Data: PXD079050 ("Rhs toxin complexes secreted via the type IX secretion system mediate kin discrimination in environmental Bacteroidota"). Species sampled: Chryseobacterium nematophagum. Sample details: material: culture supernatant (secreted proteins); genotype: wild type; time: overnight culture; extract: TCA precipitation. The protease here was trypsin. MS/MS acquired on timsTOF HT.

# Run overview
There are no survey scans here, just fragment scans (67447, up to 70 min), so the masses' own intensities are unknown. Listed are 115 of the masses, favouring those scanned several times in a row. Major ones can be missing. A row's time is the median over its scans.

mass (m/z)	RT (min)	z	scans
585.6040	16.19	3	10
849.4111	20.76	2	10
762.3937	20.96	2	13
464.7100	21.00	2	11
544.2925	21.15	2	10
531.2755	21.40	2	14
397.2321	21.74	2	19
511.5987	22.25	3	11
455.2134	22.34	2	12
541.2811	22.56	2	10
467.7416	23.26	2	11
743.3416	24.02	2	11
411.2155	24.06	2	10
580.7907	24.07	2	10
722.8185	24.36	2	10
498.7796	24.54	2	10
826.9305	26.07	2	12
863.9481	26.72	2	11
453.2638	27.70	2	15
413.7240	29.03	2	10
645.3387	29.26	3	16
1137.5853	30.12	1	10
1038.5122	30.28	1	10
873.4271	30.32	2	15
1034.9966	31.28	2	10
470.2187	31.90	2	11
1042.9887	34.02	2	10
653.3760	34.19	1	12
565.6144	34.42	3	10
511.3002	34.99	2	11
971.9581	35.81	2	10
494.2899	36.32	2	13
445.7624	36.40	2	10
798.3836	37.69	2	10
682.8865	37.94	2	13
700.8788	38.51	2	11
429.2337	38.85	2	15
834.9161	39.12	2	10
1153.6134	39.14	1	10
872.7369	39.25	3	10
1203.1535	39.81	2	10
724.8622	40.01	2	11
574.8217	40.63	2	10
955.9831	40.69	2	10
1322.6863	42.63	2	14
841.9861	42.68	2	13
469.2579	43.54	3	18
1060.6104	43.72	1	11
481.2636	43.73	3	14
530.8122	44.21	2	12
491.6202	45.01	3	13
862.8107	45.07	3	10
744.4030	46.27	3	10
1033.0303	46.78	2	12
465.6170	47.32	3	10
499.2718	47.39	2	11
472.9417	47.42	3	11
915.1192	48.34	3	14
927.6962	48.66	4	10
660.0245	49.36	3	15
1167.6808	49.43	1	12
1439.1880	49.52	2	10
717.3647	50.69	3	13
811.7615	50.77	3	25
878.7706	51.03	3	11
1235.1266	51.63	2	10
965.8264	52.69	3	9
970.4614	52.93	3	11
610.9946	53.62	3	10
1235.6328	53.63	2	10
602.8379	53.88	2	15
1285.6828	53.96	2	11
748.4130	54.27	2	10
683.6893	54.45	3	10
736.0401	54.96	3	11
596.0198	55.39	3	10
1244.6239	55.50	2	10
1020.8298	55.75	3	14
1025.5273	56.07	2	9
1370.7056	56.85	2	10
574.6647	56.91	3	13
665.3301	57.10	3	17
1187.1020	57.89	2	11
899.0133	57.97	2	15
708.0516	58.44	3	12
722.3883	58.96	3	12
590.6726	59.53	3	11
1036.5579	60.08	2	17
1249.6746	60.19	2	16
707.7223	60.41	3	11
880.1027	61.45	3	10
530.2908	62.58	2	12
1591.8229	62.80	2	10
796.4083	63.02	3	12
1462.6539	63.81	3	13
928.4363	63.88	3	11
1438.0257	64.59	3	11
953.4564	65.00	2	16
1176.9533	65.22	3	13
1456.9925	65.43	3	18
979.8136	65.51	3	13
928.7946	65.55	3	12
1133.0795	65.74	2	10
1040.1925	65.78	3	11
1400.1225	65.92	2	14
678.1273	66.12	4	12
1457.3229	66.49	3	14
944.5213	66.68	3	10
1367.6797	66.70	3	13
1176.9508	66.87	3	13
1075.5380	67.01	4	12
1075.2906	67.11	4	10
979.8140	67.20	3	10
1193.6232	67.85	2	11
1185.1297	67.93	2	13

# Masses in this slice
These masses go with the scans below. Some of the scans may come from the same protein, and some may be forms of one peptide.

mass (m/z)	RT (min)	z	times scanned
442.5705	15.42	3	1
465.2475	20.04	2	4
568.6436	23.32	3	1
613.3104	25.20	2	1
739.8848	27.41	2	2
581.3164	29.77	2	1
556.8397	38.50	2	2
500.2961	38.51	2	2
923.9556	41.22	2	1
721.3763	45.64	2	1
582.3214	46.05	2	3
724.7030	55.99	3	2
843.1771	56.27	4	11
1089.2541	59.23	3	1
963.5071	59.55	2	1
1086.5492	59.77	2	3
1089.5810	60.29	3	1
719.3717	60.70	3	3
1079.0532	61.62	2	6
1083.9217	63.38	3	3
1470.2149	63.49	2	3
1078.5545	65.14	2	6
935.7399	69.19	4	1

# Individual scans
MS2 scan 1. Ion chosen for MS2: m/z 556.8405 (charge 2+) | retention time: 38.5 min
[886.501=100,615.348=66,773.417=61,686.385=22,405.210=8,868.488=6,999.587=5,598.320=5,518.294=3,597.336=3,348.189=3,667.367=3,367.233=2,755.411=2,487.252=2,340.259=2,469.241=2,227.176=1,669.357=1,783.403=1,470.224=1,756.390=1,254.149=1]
Peak assignments: y(3) +SNK at 348.189, y(4) +G at 405.210, y(5) +L at 518.294, y(6) +P at 615.348, y(7) +A at 686.385, y(8) +S at 773.417, y(9) +L at 886.501, y(10) +I at 999.587, b(2) +LI at 227.176, b(3) +L at 340.259, y(6)-18 at 597.336, y(6)-17 at 598.320, y(7)-17 at 669.357, y(8)-18 at 755.411, y(8)-17 at 756.390, y(9)-18 at 868.488, int PLGSN at 469.241
Assignment: LILSAPLGSNK
Probability correct: 0.99

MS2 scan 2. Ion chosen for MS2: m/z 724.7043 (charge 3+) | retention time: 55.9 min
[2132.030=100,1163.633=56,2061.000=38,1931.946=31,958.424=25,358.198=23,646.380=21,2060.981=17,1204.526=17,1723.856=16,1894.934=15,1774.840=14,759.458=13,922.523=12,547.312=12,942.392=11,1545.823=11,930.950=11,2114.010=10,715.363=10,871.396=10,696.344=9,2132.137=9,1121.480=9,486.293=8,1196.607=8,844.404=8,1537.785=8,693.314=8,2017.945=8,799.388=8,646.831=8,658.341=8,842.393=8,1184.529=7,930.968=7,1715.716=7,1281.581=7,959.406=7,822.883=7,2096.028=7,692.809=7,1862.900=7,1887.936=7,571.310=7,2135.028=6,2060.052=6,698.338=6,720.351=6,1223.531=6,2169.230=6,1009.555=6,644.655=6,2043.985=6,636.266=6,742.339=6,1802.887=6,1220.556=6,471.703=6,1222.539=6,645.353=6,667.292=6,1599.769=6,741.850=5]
Peak assignments: y(5) at 547.312, y(6) +V at 646.380, y(7) +I at 759.458, y(8) +Y at 922.523, y(9) +S at 1009.555, y(11) +PG at 1163.633, b(5) at 571.310, b(6) +S at 658.341, b(7) +G at 715.363, y(12)-18^2 at 646.831, y(15)-64 at 1537.785, b(7)-17 at 698.338
Assignment: TEINLSGFM[Oxidation]PGSYIVAVETK
Probability correct: 0.90

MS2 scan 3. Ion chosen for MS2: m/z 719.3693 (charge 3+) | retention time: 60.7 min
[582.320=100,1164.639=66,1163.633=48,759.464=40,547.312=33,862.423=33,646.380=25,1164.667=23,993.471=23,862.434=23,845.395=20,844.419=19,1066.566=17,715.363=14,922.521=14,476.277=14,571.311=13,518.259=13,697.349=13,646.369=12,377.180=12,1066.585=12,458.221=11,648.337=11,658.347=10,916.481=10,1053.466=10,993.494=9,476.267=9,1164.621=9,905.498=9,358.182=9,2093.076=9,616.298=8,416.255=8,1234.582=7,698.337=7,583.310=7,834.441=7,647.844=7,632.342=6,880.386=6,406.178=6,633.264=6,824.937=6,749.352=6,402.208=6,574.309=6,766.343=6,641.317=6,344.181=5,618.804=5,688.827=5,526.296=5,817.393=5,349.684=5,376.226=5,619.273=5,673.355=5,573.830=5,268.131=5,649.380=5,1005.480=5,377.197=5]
Relative to scan 2, the neutral mass is about 16.01 Da lighter. The peaks in common include scan 2's b(5), b(6), b(7), y(5), y(6), y(7), y(8) and y(11).
Peak assignments: y(3) +ETK at 377.197, y(4) +V at 476.267, y(5) +A at 547.312, y(6) +V at 646.380, y(7) +I at 759.464, y(8) +Y at 922.521, y(10) +GS at 1066.585, y(11) +P at 1163.633, y(11)^2 at 582.320, y(12)^2 +M at 647.844, b(3) +TEI at 344.181, b(4) +N at 458.221, b(5) +L at 571.311, b(6) +S at 658.347, b(7) +G at 715.363, b(8) +F at 862.434, b(9) +M at 993.471, b(12) +PGS at 1234.582, y(8)-17 at 905.498, b(6)-17 at 641.317, b(7)-18 at 697.349, b(7)-17 at 698.337, b(8)-18 at 844.419, b(8)-17 at 845.395, a(8) at 834.441, int YIV at 376.226, int PGSYI at 518.259, y(11) isotope at 1164.639
Assignment: TEINLSGFMPGSYIVAVETK
Probability correct: 0.99

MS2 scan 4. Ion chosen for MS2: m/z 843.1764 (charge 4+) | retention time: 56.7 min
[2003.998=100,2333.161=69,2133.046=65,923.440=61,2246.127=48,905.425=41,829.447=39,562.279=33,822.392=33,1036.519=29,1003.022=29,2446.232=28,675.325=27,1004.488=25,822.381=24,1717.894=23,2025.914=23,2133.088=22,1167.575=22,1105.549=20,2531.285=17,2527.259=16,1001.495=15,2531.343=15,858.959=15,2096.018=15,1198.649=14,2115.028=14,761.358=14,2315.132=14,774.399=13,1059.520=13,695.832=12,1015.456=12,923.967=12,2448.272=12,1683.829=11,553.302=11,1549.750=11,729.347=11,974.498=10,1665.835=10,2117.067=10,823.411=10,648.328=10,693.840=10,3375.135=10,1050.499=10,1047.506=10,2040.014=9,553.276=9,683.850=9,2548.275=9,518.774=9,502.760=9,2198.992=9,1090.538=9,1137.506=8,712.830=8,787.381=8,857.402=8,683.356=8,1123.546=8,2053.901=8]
Peak assignments: none
Assignment: no confident match
Part of the spectrum fits: FREAGNFTISLEGTEGLFSNGQAIYLYDKK (4+, m/z 842.92): b(6) at 675.325, b(7) at 822.392, y(6) at 829.447, b(8) at 923.440, b(9) at 1036.519, b(10) at 1123.546, y(10) at 1198.649, y(18) at 2003.998, y(19) at 2133.046, y(20) at 2246.127, y(21) at 2333.161

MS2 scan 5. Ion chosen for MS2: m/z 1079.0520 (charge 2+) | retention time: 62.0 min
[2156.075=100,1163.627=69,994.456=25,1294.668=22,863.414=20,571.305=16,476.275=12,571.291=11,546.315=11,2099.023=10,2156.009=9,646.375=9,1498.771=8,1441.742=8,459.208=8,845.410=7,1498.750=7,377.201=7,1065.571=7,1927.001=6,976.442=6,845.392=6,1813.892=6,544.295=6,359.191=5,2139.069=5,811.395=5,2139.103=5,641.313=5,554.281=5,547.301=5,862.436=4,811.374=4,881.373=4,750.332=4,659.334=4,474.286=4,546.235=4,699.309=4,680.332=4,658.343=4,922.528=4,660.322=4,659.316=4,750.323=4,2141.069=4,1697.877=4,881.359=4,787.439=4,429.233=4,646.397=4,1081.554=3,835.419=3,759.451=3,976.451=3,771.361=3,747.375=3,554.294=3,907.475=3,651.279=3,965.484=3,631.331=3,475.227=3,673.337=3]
Compared with scan 3, this peptide measures about 1.00 Da heavier. Recurring here: scan 3's y(3), y(4), y(5), y(6), y(7), y(8) and y(11). Shifted by that mass: that scan's b(9) to 994.456.
Peak assignments: y(3) +ETK at 377.201, y(4) +V at 476.275, y(5) +A at 547.301, y(6) +V at 646.375, y(7) +I at 759.451, y(8) +Y at 922.528, y(11) +PGS at 1163.627, y(12) +M at 1294.668, y(13) +F at 1441.742, y(14) +G at 1498.771, y(17) +N[Deamidated]LS at 1813.892, y(18) +I at 1927.001, b(4) at 459.208, b(6) +LS at 659.316, b(8) +GF at 863.414, b(9) +M at 994.456, y(3)-18 at 359.191, b(5)-18 at 554.281, b(6)-18 at 641.313, b(7)-17 at 699.309, b(8)-18 at 845.410, b(9)-18 at 976.442, a(6) at 631.331, a(8) at 835.419, int IN[Deamidated]LS at 429.233
Assignment: TEIN[Deamidated]LSGFMPGSYIVAVETK
Probability correct: 0.98

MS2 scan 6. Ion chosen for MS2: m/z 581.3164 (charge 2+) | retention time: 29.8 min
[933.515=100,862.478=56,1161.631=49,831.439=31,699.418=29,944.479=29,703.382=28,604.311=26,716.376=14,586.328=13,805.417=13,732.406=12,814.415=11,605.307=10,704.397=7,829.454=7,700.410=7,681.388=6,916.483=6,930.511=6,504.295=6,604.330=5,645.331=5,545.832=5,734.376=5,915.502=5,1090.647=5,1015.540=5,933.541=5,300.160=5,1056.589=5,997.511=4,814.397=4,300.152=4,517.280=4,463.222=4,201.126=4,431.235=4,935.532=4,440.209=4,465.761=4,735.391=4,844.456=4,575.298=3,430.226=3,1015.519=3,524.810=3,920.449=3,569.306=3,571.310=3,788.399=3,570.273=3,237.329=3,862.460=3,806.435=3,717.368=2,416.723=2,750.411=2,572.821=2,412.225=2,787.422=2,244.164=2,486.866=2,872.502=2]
Peak assignments: y(4) at 430.226, y(5) +R at 586.328, y(6) +L at 699.418, y(7) +Y at 862.478, y(8) +A at 933.515, b(3) +DIA at 300.152, b(4) +Y at 463.222, b(6) +LR at 732.406, b(7) +P at 829.454, b(8) +D at 944.479, b(9) +A at 1015.519, y(4)-18 at 412.225, y(5)-17 at 569.306, y(7)-18 at 844.456, y(8)-18 at 915.502, y(8)-17 at 916.483, b(9)-18 at 997.511, a(2) at 201.126, precursor at 1161.631, int AYLR at 504.295
Assignment: DIAYLRPDAK
Probability correct: 0.99
Apparently also in the isolation window: ETVQVSC[Carbamidomethyl]LPK (2+, m/z 580.80): y(2) at 244.164, y(4) at 517.280, y(5) at 604.311, y(6) at 703.382, y(7) at 831.439, y(8) at 930.511

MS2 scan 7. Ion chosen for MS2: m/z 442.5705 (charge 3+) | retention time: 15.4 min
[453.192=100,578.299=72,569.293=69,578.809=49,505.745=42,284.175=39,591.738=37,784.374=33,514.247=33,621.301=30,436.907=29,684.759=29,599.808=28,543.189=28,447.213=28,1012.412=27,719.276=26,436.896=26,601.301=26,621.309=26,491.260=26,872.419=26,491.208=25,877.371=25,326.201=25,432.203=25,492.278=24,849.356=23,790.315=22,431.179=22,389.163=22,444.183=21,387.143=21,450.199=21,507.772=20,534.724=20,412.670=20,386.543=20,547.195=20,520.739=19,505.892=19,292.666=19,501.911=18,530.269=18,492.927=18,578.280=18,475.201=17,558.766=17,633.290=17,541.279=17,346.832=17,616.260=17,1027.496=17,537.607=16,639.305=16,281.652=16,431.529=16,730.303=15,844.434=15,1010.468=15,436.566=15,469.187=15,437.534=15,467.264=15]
Peak assignments: y(2) +HK at 284.175, y(5) +EAH at 621.309, y(6) +Y at 784.374, y(8) +DK at 1027.496, y(8)^2 at 514.247, y(9)^2 +K at 578.299, y(8)-17 at 1010.468, y(8)-17^2 at 505.745, y(9)-18^2 at 569.293, precursor-18^3 at 436.566, precursor-17^3 at 436.896
Assignment: GIKDKYEAHHK
Probability correct: 0.99

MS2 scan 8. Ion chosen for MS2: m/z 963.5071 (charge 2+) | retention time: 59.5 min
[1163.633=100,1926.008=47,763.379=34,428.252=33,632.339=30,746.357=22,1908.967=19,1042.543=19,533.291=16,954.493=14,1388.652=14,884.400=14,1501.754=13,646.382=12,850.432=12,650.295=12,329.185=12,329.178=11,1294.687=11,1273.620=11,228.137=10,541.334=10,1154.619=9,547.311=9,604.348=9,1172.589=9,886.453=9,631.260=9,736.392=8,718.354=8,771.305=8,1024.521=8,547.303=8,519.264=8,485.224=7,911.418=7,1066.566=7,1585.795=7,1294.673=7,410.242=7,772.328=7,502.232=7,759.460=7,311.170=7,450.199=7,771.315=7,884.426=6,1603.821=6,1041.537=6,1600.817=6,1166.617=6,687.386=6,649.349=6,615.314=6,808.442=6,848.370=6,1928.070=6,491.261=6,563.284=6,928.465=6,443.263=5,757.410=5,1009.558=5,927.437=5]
Against scan 3, the neutral mass is about 230.09 Da lighter. The peaks in common include scan 3's y(5), y(6), y(7), y(10) and y(11). Shifted by that mass: that scan's b(4) to 228.137 (b(2) here), b(6) to 428.252 (b(4) here), b(8) to 632.339 (b(6) here), b(9) to 763.379 (b(7) here).
Peak assignments: y(5) at 547.311, y(6) +V at 646.382, y(7) +I at 759.460, y(9) +SY at 1009.558, y(10) +G at 1066.566, y(11) +P at 1163.633, y(12) +M at 1294.673, y(15) +SGF at 1585.795, b(2) +IN at 228.137, b(4) +LS at 428.252, b(6) +GF at 632.339, b(7) +M at 763.379, b(4)-18 at 410.242, b(6)-17 at 615.314, b(7)-17 at 746.357, a(6) at 604.348, precursor-18^2 at 954.493, precursor at 1926.008
Assignment: INLSGFMPGSYIVAVETK
Probability correct: 0.99

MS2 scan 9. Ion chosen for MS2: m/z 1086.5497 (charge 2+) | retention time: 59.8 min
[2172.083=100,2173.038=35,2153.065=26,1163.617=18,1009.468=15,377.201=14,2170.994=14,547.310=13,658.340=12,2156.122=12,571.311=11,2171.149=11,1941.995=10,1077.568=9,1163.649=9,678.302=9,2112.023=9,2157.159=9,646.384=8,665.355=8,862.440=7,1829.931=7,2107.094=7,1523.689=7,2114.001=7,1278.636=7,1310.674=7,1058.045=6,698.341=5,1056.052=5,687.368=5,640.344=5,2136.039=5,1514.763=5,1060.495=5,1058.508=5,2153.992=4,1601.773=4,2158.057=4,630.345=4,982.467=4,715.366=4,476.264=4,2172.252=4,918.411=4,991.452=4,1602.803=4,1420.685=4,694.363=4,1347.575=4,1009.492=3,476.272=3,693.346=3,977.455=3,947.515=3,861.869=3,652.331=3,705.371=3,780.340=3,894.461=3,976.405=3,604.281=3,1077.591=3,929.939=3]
The same neutral mass as scan 2, in a different charge state, but 4 min later. Shared peaks include scan 2's b(5), b(6), b(7), y(5), y(6) and y(11).
Peak assignments: y(3) +ETK at 377.201, y(4) +V at 476.272, y(5) +A at 547.310, y(6) +V at 646.384, y(11) at 1163.617, y(12) +M[Oxidation] at 1310.674, y(14) +GF at 1514.763, y(15) +S at 1601.773, y(18) +INL at 1941.995, b(5) at 571.311, b(6) +S at 658.340, b(7) +G at 715.366, b(8) +F at 862.440, b(9) +M[Oxidation] at 1009.468, b(7)-17 at 698.341, b(9)-18 at 991.452, a(6) at 630.345, a(7) at 687.368, precursor at 2172.083
Assignment: TEINLSGFM[Oxidation]PGSYIVAVETK
Probability correct: 0.99

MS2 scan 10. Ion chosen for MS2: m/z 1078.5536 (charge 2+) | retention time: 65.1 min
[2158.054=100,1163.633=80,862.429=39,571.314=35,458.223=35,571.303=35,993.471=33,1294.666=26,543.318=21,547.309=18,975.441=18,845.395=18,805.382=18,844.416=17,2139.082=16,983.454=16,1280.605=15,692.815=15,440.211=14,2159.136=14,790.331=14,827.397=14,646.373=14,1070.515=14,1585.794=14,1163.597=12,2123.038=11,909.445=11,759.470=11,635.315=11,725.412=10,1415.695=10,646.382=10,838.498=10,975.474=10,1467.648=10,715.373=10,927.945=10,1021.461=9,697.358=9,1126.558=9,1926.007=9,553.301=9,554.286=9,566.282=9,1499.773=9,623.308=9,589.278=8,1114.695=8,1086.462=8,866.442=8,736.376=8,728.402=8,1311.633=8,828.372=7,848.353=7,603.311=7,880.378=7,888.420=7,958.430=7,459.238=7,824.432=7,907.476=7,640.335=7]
The same neutral mass as scan 3, at another charge, but 4 min later. The peaks in common include scan 3's b(5), b(7), b(8), b(9), y(5), y(6), y(7) and y(11).
Peak assignments: y(5) at 547.309, y(6) +V at 646.373, y(7) +I at 759.470, y(11) at 1163.633, y(12) +M at 1294.666, y(15) +SGF at 1585.794, y(18) +INL at 1926.007, b(4) at 458.223, b(5) +L at 571.314, b(7) +SG at 715.373, b(8) +F at 862.429, b(9) +M at 993.471, y(4)-17 at 459.238, b(4)-18 at 440.211, b(5)-18 at 553.301, b(5)-17 at 554.286, b(6)-18 at 640.335, b(7)-18 at 697.358, b(8)-18 at 844.416, b(8)-17 at 845.395, b(9)-18 at 975.474, a(5) at 543.318
Assignment: TEINLSGFMPGSYIVAVETK
Probability correct: 0.90

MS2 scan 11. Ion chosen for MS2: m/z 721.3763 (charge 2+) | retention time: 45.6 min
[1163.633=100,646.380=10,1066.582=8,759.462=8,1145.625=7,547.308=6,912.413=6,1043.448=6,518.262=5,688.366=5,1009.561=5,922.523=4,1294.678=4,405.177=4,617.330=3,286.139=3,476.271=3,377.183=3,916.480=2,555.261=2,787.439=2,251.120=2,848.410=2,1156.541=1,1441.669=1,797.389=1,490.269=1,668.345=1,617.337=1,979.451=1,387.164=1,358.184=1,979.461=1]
Relative to scan 8, this peptide measures about 484.26 Da lighter. The peaks in common include scan 8's y(5), y(6), y(7), y(9), y(10), y(11) and y(12).
Peak assignments: y(4) at 476.271, y(5) +A at 547.308, y(6) +V at 646.380, y(7) +I at 759.462, y(8) +Y at 922.523, y(9) +S at 1009.561, y(10) +G at 1066.582, y(11) +P at 1163.633, y(12) +M at 1294.678, y(11)-18 at 1145.625, a(2) at 251.120, int PGSY at 405.177, int PGSYI at 518.262, int PGSYIV at 617.330
Assignment: FMPGSYIVAVETK
Probability correct: 0.99

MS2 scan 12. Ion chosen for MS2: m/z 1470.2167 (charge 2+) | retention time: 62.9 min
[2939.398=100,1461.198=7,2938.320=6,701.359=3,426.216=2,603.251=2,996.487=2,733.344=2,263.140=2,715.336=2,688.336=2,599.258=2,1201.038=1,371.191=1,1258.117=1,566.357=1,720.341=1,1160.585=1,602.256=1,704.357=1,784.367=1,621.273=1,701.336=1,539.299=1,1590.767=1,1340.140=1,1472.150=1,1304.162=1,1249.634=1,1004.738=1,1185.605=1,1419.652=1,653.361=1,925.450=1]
Peak assignments: none
Assignment: unidentified

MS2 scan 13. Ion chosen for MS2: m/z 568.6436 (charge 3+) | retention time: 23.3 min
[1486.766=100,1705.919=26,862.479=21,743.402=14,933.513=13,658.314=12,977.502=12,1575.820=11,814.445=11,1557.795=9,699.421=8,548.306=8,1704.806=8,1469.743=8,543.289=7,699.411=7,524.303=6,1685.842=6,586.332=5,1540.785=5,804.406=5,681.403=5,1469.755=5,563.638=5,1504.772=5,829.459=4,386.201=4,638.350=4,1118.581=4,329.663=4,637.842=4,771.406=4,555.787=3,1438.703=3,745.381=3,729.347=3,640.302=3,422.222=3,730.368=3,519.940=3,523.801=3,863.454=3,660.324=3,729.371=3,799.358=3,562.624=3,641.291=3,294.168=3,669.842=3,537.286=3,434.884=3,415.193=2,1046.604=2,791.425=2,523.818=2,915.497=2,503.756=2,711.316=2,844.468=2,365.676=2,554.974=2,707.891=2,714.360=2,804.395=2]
Relative to scan 6, this peptide measures about 542.29 Da heavier. Recurring here: that scan's y(5), y(6), y(7) and y(8). Moved by the same mass: that scan's b(8) to 1486.766 (b(12) here), b(9) to 1557.795 (b(13) here).
Peak assignments: y(5) at 586.332, y(6) +L at 699.411, y(7) +Y at 862.479, y(8) +A at 933.513, y(9) +I at 1046.604, y(9)^2 at 523.801, b(3) +REE at 415.193, b(4) +K at 543.289, b(5) +D at 658.314, b(5)^2 at 329.663, b(6) +I at 771.406, b(6)^2 at 386.201, b(9) +AYL at 1118.581, b(10)^2 +R at 637.842, b(12) +PD at 1486.766, b(13) +A at 1557.795, y(6)-18 at 681.403, y(7)-18 at 844.468, y(8)-18 at 915.497, b(5)-18 at 640.302, b(5)-17 at 641.291, b(12)-17 at 1469.743, b(13)-17 at 1540.785, a(6) at 743.402
Assignment: REEKDIAYLRPDAK
Probability correct: 0.99

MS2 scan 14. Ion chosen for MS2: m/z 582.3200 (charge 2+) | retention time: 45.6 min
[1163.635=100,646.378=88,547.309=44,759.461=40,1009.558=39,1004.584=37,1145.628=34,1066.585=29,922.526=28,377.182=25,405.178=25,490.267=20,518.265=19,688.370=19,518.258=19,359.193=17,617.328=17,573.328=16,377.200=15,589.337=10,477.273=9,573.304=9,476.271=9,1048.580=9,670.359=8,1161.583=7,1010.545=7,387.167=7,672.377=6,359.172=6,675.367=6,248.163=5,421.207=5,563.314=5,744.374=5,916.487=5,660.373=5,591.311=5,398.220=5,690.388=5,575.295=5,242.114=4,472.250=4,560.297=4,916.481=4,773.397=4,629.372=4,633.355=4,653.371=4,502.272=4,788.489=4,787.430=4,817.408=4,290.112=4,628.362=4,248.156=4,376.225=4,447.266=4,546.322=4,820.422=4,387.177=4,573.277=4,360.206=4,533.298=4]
Against scan 11, this peptide measures about 278.11 Da lighter. Shared peaks include that scan's y(4), y(5), y(6), y(7), y(8), y(9) and y(10).
Peak assignments: y(2) +TK at 248.163, y(3) +E at 377.200, y(4) +V at 476.271, y(5) +A at 547.309, y(6) +V at 646.378, y(7) +I at 759.461, y(8) +Y at 922.526, y(9) +S at 1009.558, y(10) +G at 1066.585, b(3) +PGS at 242.114, b(4) +Y at 405.178, b(5) +I at 518.258, b(6) +V at 617.328, b(7) +A at 688.370, b(8) +V at 787.430, b(9) +E at 916.481, y(3)-18 at 359.193, y(6)-18 at 628.362, y(10)-18 at 1048.580, b(4)-18 at 387.167, b(7)-18 at 670.359, a(4) at 377.182, a(5) at 490.267, a(6) at 589.337, a(7) at 660.373, precursor-18^2 at 573.304, precursor at 1163.635, int YIV at 376.225, int GSYI at 421.207
Assignment: PGSYIVAVETK
Probability correct: 0.99

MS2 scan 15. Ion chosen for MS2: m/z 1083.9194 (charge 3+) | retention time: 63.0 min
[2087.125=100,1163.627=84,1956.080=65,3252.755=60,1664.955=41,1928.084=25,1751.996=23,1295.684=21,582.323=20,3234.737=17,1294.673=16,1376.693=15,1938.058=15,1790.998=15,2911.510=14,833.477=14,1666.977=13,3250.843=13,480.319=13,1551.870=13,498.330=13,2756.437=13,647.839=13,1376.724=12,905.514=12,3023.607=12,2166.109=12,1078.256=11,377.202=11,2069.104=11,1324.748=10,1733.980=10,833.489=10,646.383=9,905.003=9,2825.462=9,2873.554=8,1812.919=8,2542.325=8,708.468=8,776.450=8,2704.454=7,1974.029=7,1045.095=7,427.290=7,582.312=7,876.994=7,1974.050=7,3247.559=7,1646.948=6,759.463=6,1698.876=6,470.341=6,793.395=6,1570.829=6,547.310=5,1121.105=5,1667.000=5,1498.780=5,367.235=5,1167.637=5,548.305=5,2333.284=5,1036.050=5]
Compared with scan 10, this peptide measures about 1093.64 Da heavier. Shared peaks include scan 10's y(5), y(6), y(7), y(11) and y(12). Moved by the same mass: scan 10's b(4) to 1551.870 (b(15) here), b(5) to 1664.955 (b(16) here), b(8) to 1956.080 (b(19) here), b(9) to 2087.125 (b(20) here).
Peak assignments: y(3) +ETK at 377.202, y(5) +AV at 547.310, y(6) +V at 646.383, y(7) +I at 759.463, y(11) at 1163.627, y(11)^2 at 582.323, y(12) +M at 1294.673, y(12)^2 at 647.839, y(14) +GF at 1498.780, y(15)^2 +S at 793.395, y(16) +L at 1698.876, y(17) +N at 1812.919, y(24) at 2542.325, y(26)^2 +PL at 1376.724, y(29) +LSA at 3023.607, b(4) at 427.290, b(5) +A at 498.330, b(7) +PL at 708.468, b(13) at 1324.748, b(15) +IN at 1551.870, b(15)^2 at 776.450, b(16) +L at 1664.955, b(17) +S at 1751.996, b(18)^2 +G at 905.003, b(19) +F at 1956.080, b(20) +M at 2087.125, b(22)^2 +PG at 1121.105, b(28) at 2873.554, y(8)-17 at 905.514, b(5)-18 at 480.319, b(16)-18 at 1646.948, b(17)-18 at 1733.980, b(18)-18 at 1790.998, b(19)-18 at 1938.058, b(20)-18 at 2069.104, b(27)-18 at 2756.437, a(19) at 1928.084, precursor-17^3 at 1078.256, y(12) isotope at 1295.684
Assignment: LILSAPLGSNKTEINLSGFMPGSYIVAVETK
Probability correct: 0.99

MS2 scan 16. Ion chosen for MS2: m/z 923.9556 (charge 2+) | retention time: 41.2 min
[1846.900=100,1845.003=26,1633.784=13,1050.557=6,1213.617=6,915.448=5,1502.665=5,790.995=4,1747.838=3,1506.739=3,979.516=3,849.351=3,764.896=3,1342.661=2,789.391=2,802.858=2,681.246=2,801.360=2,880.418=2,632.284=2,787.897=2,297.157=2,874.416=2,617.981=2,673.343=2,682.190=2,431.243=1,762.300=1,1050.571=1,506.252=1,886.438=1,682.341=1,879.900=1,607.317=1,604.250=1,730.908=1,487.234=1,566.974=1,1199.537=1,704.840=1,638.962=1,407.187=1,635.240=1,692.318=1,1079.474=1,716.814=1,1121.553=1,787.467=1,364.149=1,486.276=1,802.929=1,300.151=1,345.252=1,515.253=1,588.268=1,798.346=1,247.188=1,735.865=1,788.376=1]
Peak assignments: y(3) +VVK at 345.252, y(8) at 979.516, y(9) +A at 1050.557, y(10) +Y at 1213.617, y(10)^2 at 607.317, y(11) +E at 1342.661, y(14) +GAY at 1633.784, y(15) +N at 1747.838, y(15)^2 at 874.416, b(13) at 1502.665, b(14)^2 +V at 801.360, b(5)-18 at 487.234, precursor-17^2 at 915.448, precursor at 1846.900, int AYE at 364.149
Assignment: VNGAYEYAESFRDVVK
Probability correct: 0.99

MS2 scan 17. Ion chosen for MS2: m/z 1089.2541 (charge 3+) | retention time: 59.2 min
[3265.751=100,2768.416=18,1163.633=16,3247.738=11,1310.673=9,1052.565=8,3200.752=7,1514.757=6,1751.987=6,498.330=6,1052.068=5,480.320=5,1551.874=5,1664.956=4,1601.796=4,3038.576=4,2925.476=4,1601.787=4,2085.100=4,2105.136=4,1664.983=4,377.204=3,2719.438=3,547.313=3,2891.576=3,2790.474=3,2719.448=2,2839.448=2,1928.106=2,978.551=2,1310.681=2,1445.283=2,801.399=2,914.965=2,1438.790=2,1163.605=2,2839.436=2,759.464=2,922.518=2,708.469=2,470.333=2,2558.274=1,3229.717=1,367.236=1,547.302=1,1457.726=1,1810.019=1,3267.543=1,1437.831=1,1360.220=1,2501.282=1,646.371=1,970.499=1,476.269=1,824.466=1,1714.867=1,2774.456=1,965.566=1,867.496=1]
Relative to scan 15, the neutral mass is about 16.00 Da heavier. Recurring here: that scan's b(15), b(16), b(17), y(3), y(5), y(6), y(7) and y(11). Shifted by that mass, divided by the ion's charge: that scan's y(12) to 1310.673, y(14) to 1514.757, y(15)^2 to 801.399, y(16) to 1714.867.
Peak assignments: y(3) +ETK at 377.204, y(4) +V at 476.269, y(5) +A at 547.313, y(6) +V at 646.371, y(7) +I at 759.464, y(8) +Y at 922.518, y(11) +PGS at 1163.633, y(12) +M[Oxidation] at 1310.673, y(13) +F at 1457.726, y(14) +G at 1514.757, y(15) +S at 1601.787, y(15)^2 at 801.399, y(16) +L at 1714.867, y(17)^2 +N at 914.965, y(23) at 2501.282, y(24) +G at 2558.274, y(26) +PL at 2768.416, y(27) +A at 2839.448, b(5) at 498.330, b(7) +PL at 708.469, b(14) at 1437.831, b(15) +N at 1551.874, b(16) +L at 1664.956, b(17) +S at 1751.987, b(19)^2 +GF at 978.551, b(20)^2 +M[Oxidation] at 1052.068, b(25)^2 at 1310.681, b(26) +V at 2719.438, b(26)^2 at 1360.220, b(27) +A at 2790.474, b(28)^2 +V at 1445.283, b(5)-18 at 480.320, b(16)-17^2 at 824.466, b(17)-18^2 at 867.496, b(20)-18 at 2085.100, b(23)-18^2 at 1163.605, a(5) at 470.333, precursor at 3265.751, b(20)^2 isotope at 1052.565
Assignment: LILSAPLGSNKTEINLSGFM[Oxidation]PGSYIVAVETK
Probability correct: 0.99

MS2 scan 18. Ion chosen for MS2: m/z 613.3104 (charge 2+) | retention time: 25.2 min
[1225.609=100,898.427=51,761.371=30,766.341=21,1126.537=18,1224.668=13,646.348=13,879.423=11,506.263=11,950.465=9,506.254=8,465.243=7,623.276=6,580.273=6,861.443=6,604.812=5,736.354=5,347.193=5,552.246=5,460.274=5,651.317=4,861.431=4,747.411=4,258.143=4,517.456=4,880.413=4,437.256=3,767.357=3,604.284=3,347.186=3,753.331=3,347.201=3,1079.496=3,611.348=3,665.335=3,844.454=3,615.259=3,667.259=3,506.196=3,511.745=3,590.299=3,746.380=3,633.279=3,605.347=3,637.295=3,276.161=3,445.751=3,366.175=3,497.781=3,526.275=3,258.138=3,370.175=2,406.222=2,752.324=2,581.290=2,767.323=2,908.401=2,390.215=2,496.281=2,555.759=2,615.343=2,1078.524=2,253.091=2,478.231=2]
Peak assignments: y(3) +AEK at 347.193, y(4) +I at 460.274, y(6) +GE at 646.348, y(7) +D at 761.371, y(8) +H at 898.427, y(9)^2 +L at 506.263, y(10) +D at 1126.537, b(4) at 465.243, b(5) +D at 580.273, b(6) +G at 637.295, b(7) +E at 766.341, b(8) +I at 879.423, b(9) +A at 950.465, b(10) +E at 1079.496, y(2)-18 at 258.143, y(8)-18 at 880.413, precursor at 1225.609, int HD at 253.091, int DLH at 366.175
Assignment: VDLHDGEIAEK
Probability correct: 0.99

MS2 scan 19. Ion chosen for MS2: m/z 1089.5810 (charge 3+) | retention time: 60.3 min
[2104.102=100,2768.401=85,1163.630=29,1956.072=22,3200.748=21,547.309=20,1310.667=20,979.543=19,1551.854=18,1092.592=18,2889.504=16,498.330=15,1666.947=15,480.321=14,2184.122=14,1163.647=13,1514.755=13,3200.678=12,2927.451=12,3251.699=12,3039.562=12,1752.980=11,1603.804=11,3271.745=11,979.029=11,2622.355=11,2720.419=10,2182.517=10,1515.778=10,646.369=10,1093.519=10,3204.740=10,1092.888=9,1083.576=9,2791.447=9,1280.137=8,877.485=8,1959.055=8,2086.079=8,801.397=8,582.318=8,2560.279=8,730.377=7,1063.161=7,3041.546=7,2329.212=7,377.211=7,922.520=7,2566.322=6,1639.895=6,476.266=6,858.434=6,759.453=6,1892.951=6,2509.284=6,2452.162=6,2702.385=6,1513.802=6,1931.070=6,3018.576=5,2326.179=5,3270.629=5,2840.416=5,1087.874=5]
Peak assignments: y(3) +ETK at 377.211, y(4) +V at 476.266, y(5) +A at 547.309, y(6) +V at 646.369, y(7) +I at 759.453, y(8) +Y at 922.520, y(11) +PGS at 1163.630, y(11)^2 at 582.318, y(12) +M[Oxidation] at 1310.667, y(14) +GF at 1514.755, y(15)^2 +S at 801.397, y(24)^2 at 1280.137, y(27) +APL at 2840.416, y(28) +S at 2927.451, b(5) at 498.330, b(17) at 1752.980, b(19)^2 +GF at 979.029, b(20) +M[Oxidation] at 2104.102, b(26) at 2720.419, b(27) +A at 2791.447, b(5)-18 at 480.321, b(20)-18 at 2086.079, b(21)-17 at 2184.122, b(26)-18 at 2702.385, precursor-18^3 at 1083.576
Assignment: LILSAPLGSNKTEIN[Deamidated]LSGFM[Oxidation]PGSYIVAVETK
Probability correct: 0.45
Lower-ranked matches: LILSAPLGSN[Deamidated]KTEINLSGFM[Oxidation]PGSYIVAVETK (prob. 0.25)
Same sequence; the site is what is uncertain.

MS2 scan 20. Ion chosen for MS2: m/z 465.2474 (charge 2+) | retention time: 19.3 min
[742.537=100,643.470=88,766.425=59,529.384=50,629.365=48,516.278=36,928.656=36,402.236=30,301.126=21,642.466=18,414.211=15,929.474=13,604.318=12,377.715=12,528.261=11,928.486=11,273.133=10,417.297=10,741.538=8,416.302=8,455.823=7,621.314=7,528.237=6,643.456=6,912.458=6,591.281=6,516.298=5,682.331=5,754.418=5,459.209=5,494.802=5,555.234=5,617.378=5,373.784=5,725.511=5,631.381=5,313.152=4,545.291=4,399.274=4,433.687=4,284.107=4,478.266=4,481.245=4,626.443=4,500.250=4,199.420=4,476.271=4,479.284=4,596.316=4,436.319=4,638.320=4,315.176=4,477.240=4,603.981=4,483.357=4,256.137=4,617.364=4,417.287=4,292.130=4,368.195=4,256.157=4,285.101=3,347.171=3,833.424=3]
Peak assignments: y(4) at 402.236, y(5) +N at 516.278, y(6) +I at 629.365, y(7) +H at 766.425, b(2) +YH at 301.126, b(3) +I at 414.211, b(4) +N at 528.261, b(5)^2 +P at 313.152, a(2) at 273.133
Assignment: YHINPTGK
Probability correct: 0.99
Apparently also in the isolation window: GKVIIIKR (2+, m/z 463.83): y(3) at 416.302, y(4) at 529.384, y(5) at 642.466, y(6) at 741.538

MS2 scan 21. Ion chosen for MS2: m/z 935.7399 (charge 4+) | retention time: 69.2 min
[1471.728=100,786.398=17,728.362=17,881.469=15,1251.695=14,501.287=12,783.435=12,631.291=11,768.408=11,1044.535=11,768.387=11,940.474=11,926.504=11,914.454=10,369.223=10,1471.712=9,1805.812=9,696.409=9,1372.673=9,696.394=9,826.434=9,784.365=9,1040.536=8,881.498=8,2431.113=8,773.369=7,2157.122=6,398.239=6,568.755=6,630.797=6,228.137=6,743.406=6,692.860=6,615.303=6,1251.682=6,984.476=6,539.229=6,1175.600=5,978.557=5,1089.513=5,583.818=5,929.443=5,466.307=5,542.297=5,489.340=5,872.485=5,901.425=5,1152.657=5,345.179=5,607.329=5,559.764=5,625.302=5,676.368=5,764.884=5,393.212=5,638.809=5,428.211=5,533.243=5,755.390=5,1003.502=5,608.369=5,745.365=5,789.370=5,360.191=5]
Peak assignments: y(7) at 768.387, y(8) +I at 881.469, y(9) +Y at 1044.535, y(13) at 1471.728, y(17)^2 at 914.454, b(2) +NL at 228.137, b(4) +VA at 398.239, b(8) at 696.409, b(10) +DE at 940.474, b(13) +VLV at 1251.695
Assignment: NLVAAGVADEVLVQVSYAIGVAEPC[Carbamidomethyl]GLYINTFGTTK
Probability correct: 0.90

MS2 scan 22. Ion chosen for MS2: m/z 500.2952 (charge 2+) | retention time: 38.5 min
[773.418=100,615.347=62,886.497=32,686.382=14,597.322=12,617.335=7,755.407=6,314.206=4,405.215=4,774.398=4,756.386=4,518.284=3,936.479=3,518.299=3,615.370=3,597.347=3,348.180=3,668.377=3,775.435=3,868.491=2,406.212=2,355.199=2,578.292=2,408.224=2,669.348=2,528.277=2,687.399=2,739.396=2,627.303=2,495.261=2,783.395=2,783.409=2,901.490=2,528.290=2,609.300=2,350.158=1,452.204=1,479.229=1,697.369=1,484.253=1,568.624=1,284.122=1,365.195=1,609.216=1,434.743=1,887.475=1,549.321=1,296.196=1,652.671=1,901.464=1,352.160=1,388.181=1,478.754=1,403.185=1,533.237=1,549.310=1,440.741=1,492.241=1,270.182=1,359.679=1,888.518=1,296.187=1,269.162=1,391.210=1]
Compared with scan 1, the neutral mass is about 113.09 Da lighter. Shared peaks include scan 1's y(4), y(5), y(6), y(7), y(8) and y(9).
Peak assignments: y(4) at 405.215, y(5) +L at 518.299, y(6) +P at 615.347, y(7) +A at 686.382, y(8) +S at 773.418, y(9) +L at 886.497, b(3) +ILS at 314.206, y(4)-17 at 388.181, y(6)-18 at 597.347, y(7)-18 at 668.377, y(7)-17 at 669.348, y(8)-18 at 755.407, y(8)-17 at 756.386, y(9)-18 at 868.491, y(9)-18^2 at 434.743, b(3)-18 at 296.196, int PLGS at 355.199
Assignment: ILSAPLGSNK
Probability correct: 0.99

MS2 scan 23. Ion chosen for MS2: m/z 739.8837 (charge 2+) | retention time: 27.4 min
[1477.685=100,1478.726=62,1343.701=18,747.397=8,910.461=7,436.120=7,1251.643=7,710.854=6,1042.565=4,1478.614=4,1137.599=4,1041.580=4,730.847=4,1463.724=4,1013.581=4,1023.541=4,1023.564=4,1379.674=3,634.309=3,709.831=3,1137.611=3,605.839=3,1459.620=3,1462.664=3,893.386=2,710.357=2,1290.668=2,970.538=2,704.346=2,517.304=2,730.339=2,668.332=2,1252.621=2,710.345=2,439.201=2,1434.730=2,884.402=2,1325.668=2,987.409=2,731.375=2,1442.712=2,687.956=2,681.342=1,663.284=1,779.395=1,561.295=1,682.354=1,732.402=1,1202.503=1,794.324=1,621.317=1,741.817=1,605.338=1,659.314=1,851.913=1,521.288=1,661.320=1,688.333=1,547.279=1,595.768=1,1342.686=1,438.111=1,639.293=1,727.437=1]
Peak assignments: y(5) at 547.279, y(6) +S at 634.309, y(7) +L at 747.397, y(8) +Y at 910.461, y(9) +I at 1023.541, y(10) +N at 1137.599, y(12) +GG at 1251.643, y(13) +Q at 1379.674, y(13)-18^2 at 681.342, b(5)-17 at 439.201, precursor-17^2 at 731.375
Assignment: VQGGNIYLSQSANK
Probability correct: 0.90

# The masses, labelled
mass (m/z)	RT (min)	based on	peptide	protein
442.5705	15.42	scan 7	GIKDKYEAHHK	clpB
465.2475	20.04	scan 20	YHINPTGK	metK
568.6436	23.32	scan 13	REEKDIAYLRPDAK	metK
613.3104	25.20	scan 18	VDLHDGEIAEK	metK
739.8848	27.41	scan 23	VQGGNIYLSQSANK	a variant or close relative of clpB
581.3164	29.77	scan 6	DIAYLRPDAK	metK
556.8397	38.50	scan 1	LILSAPLGSNK	T9SS C-terminal target domain-containing protein (A0A3M7L5X6)
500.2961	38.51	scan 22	ILSAPLGSNK	T9SS C-terminal target domain-containing protein (A0A3M7L5X6)
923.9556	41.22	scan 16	VNGAYEYAESFRDVVK	TonB-dependent siderophore receptor (A0A3M7L5T0)
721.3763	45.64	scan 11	FMPGSYIVAVETK	T9SS C-terminal target domain-containing protein (A0A3M7L5X6)
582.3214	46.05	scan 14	PGSYIVAVETK	T9SS C-terminal target domain-containing protein (A0A3M7L5X6)
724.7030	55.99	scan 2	TEINLSGFM[Oxidation]PGSYIVAVETK	T9SS C-terminal target domain-containing protein (A0A3M7L5X6)
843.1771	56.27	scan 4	no label	-
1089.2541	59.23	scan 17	LILSAPLGSNKTEINLSGFM[Oxidation]PGSYIVAVETK	T9SS C-terminal target domain-containing protein (A0A3M7L5X6)
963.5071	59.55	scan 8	INLSGFMPGSYIVAVETK	T9SS C-terminal target domain-containing protein (A0A3M7L5X6)
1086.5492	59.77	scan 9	TEINLSGFM[Oxidation]PGSYIVAVETK	T9SS C-terminal target domain-containing protein (A0A3M7L5X6)
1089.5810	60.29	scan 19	LILSAPLGSNKTEIN[Deamidated]LSGFM[Oxidation]PGSYIVAVETK (only a guess)	T9SS C-terminal target domain-containing protein (A0A3M7L5X6), if the peptide is right
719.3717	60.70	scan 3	TEINLSGFMPGSYIVAVETK	T9SS C-terminal target domain-containing protein (A0A3M7L5X6)
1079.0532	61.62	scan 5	TEIN[Deamidated]LSGFMPGSYIVAVETK	T9SS C-terminal target domain-containing protein (A0A3M7L5X6)
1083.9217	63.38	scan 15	LILSAPLGSNKTEINLSGFMPGSYIVAVETK	T9SS C-terminal target domain-containing protein (A0A3M7L5X6)
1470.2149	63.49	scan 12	no label	-
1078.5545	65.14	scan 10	TEINLSGFMPGSYIVAVETK	T9SS C-terminal target domain-containing protein (A0A3M7L5X6)
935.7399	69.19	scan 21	NLVAAGVADEVLVQVSYAIGVAEPC[Carbamidomethyl]GLYINTFGTTK	metK

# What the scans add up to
- Scans 1, 2, 3, 5, 8, 9, 10, 11, 14, 15, 17 and 22: 7 peptides of T9SS C-terminal target domain-containing protein (D1632_17685, A0A3M7L5X6). These scans cover residues 237-267 of its 278 residues. Scan 19 may belong here too.
- Scans 6, 13, 18, 20 and 21: 5 peptides of S-adenosylmethionine synthase (metK, A0A3M7LEA7). These scans cover residues 161-174, 242-249 and 304-350 of its 426 residues.
- Scans 7 and 23: 2 peptides of Chaperone protein ClpB (clpB, A0A3M7TD61) or of its close relatives.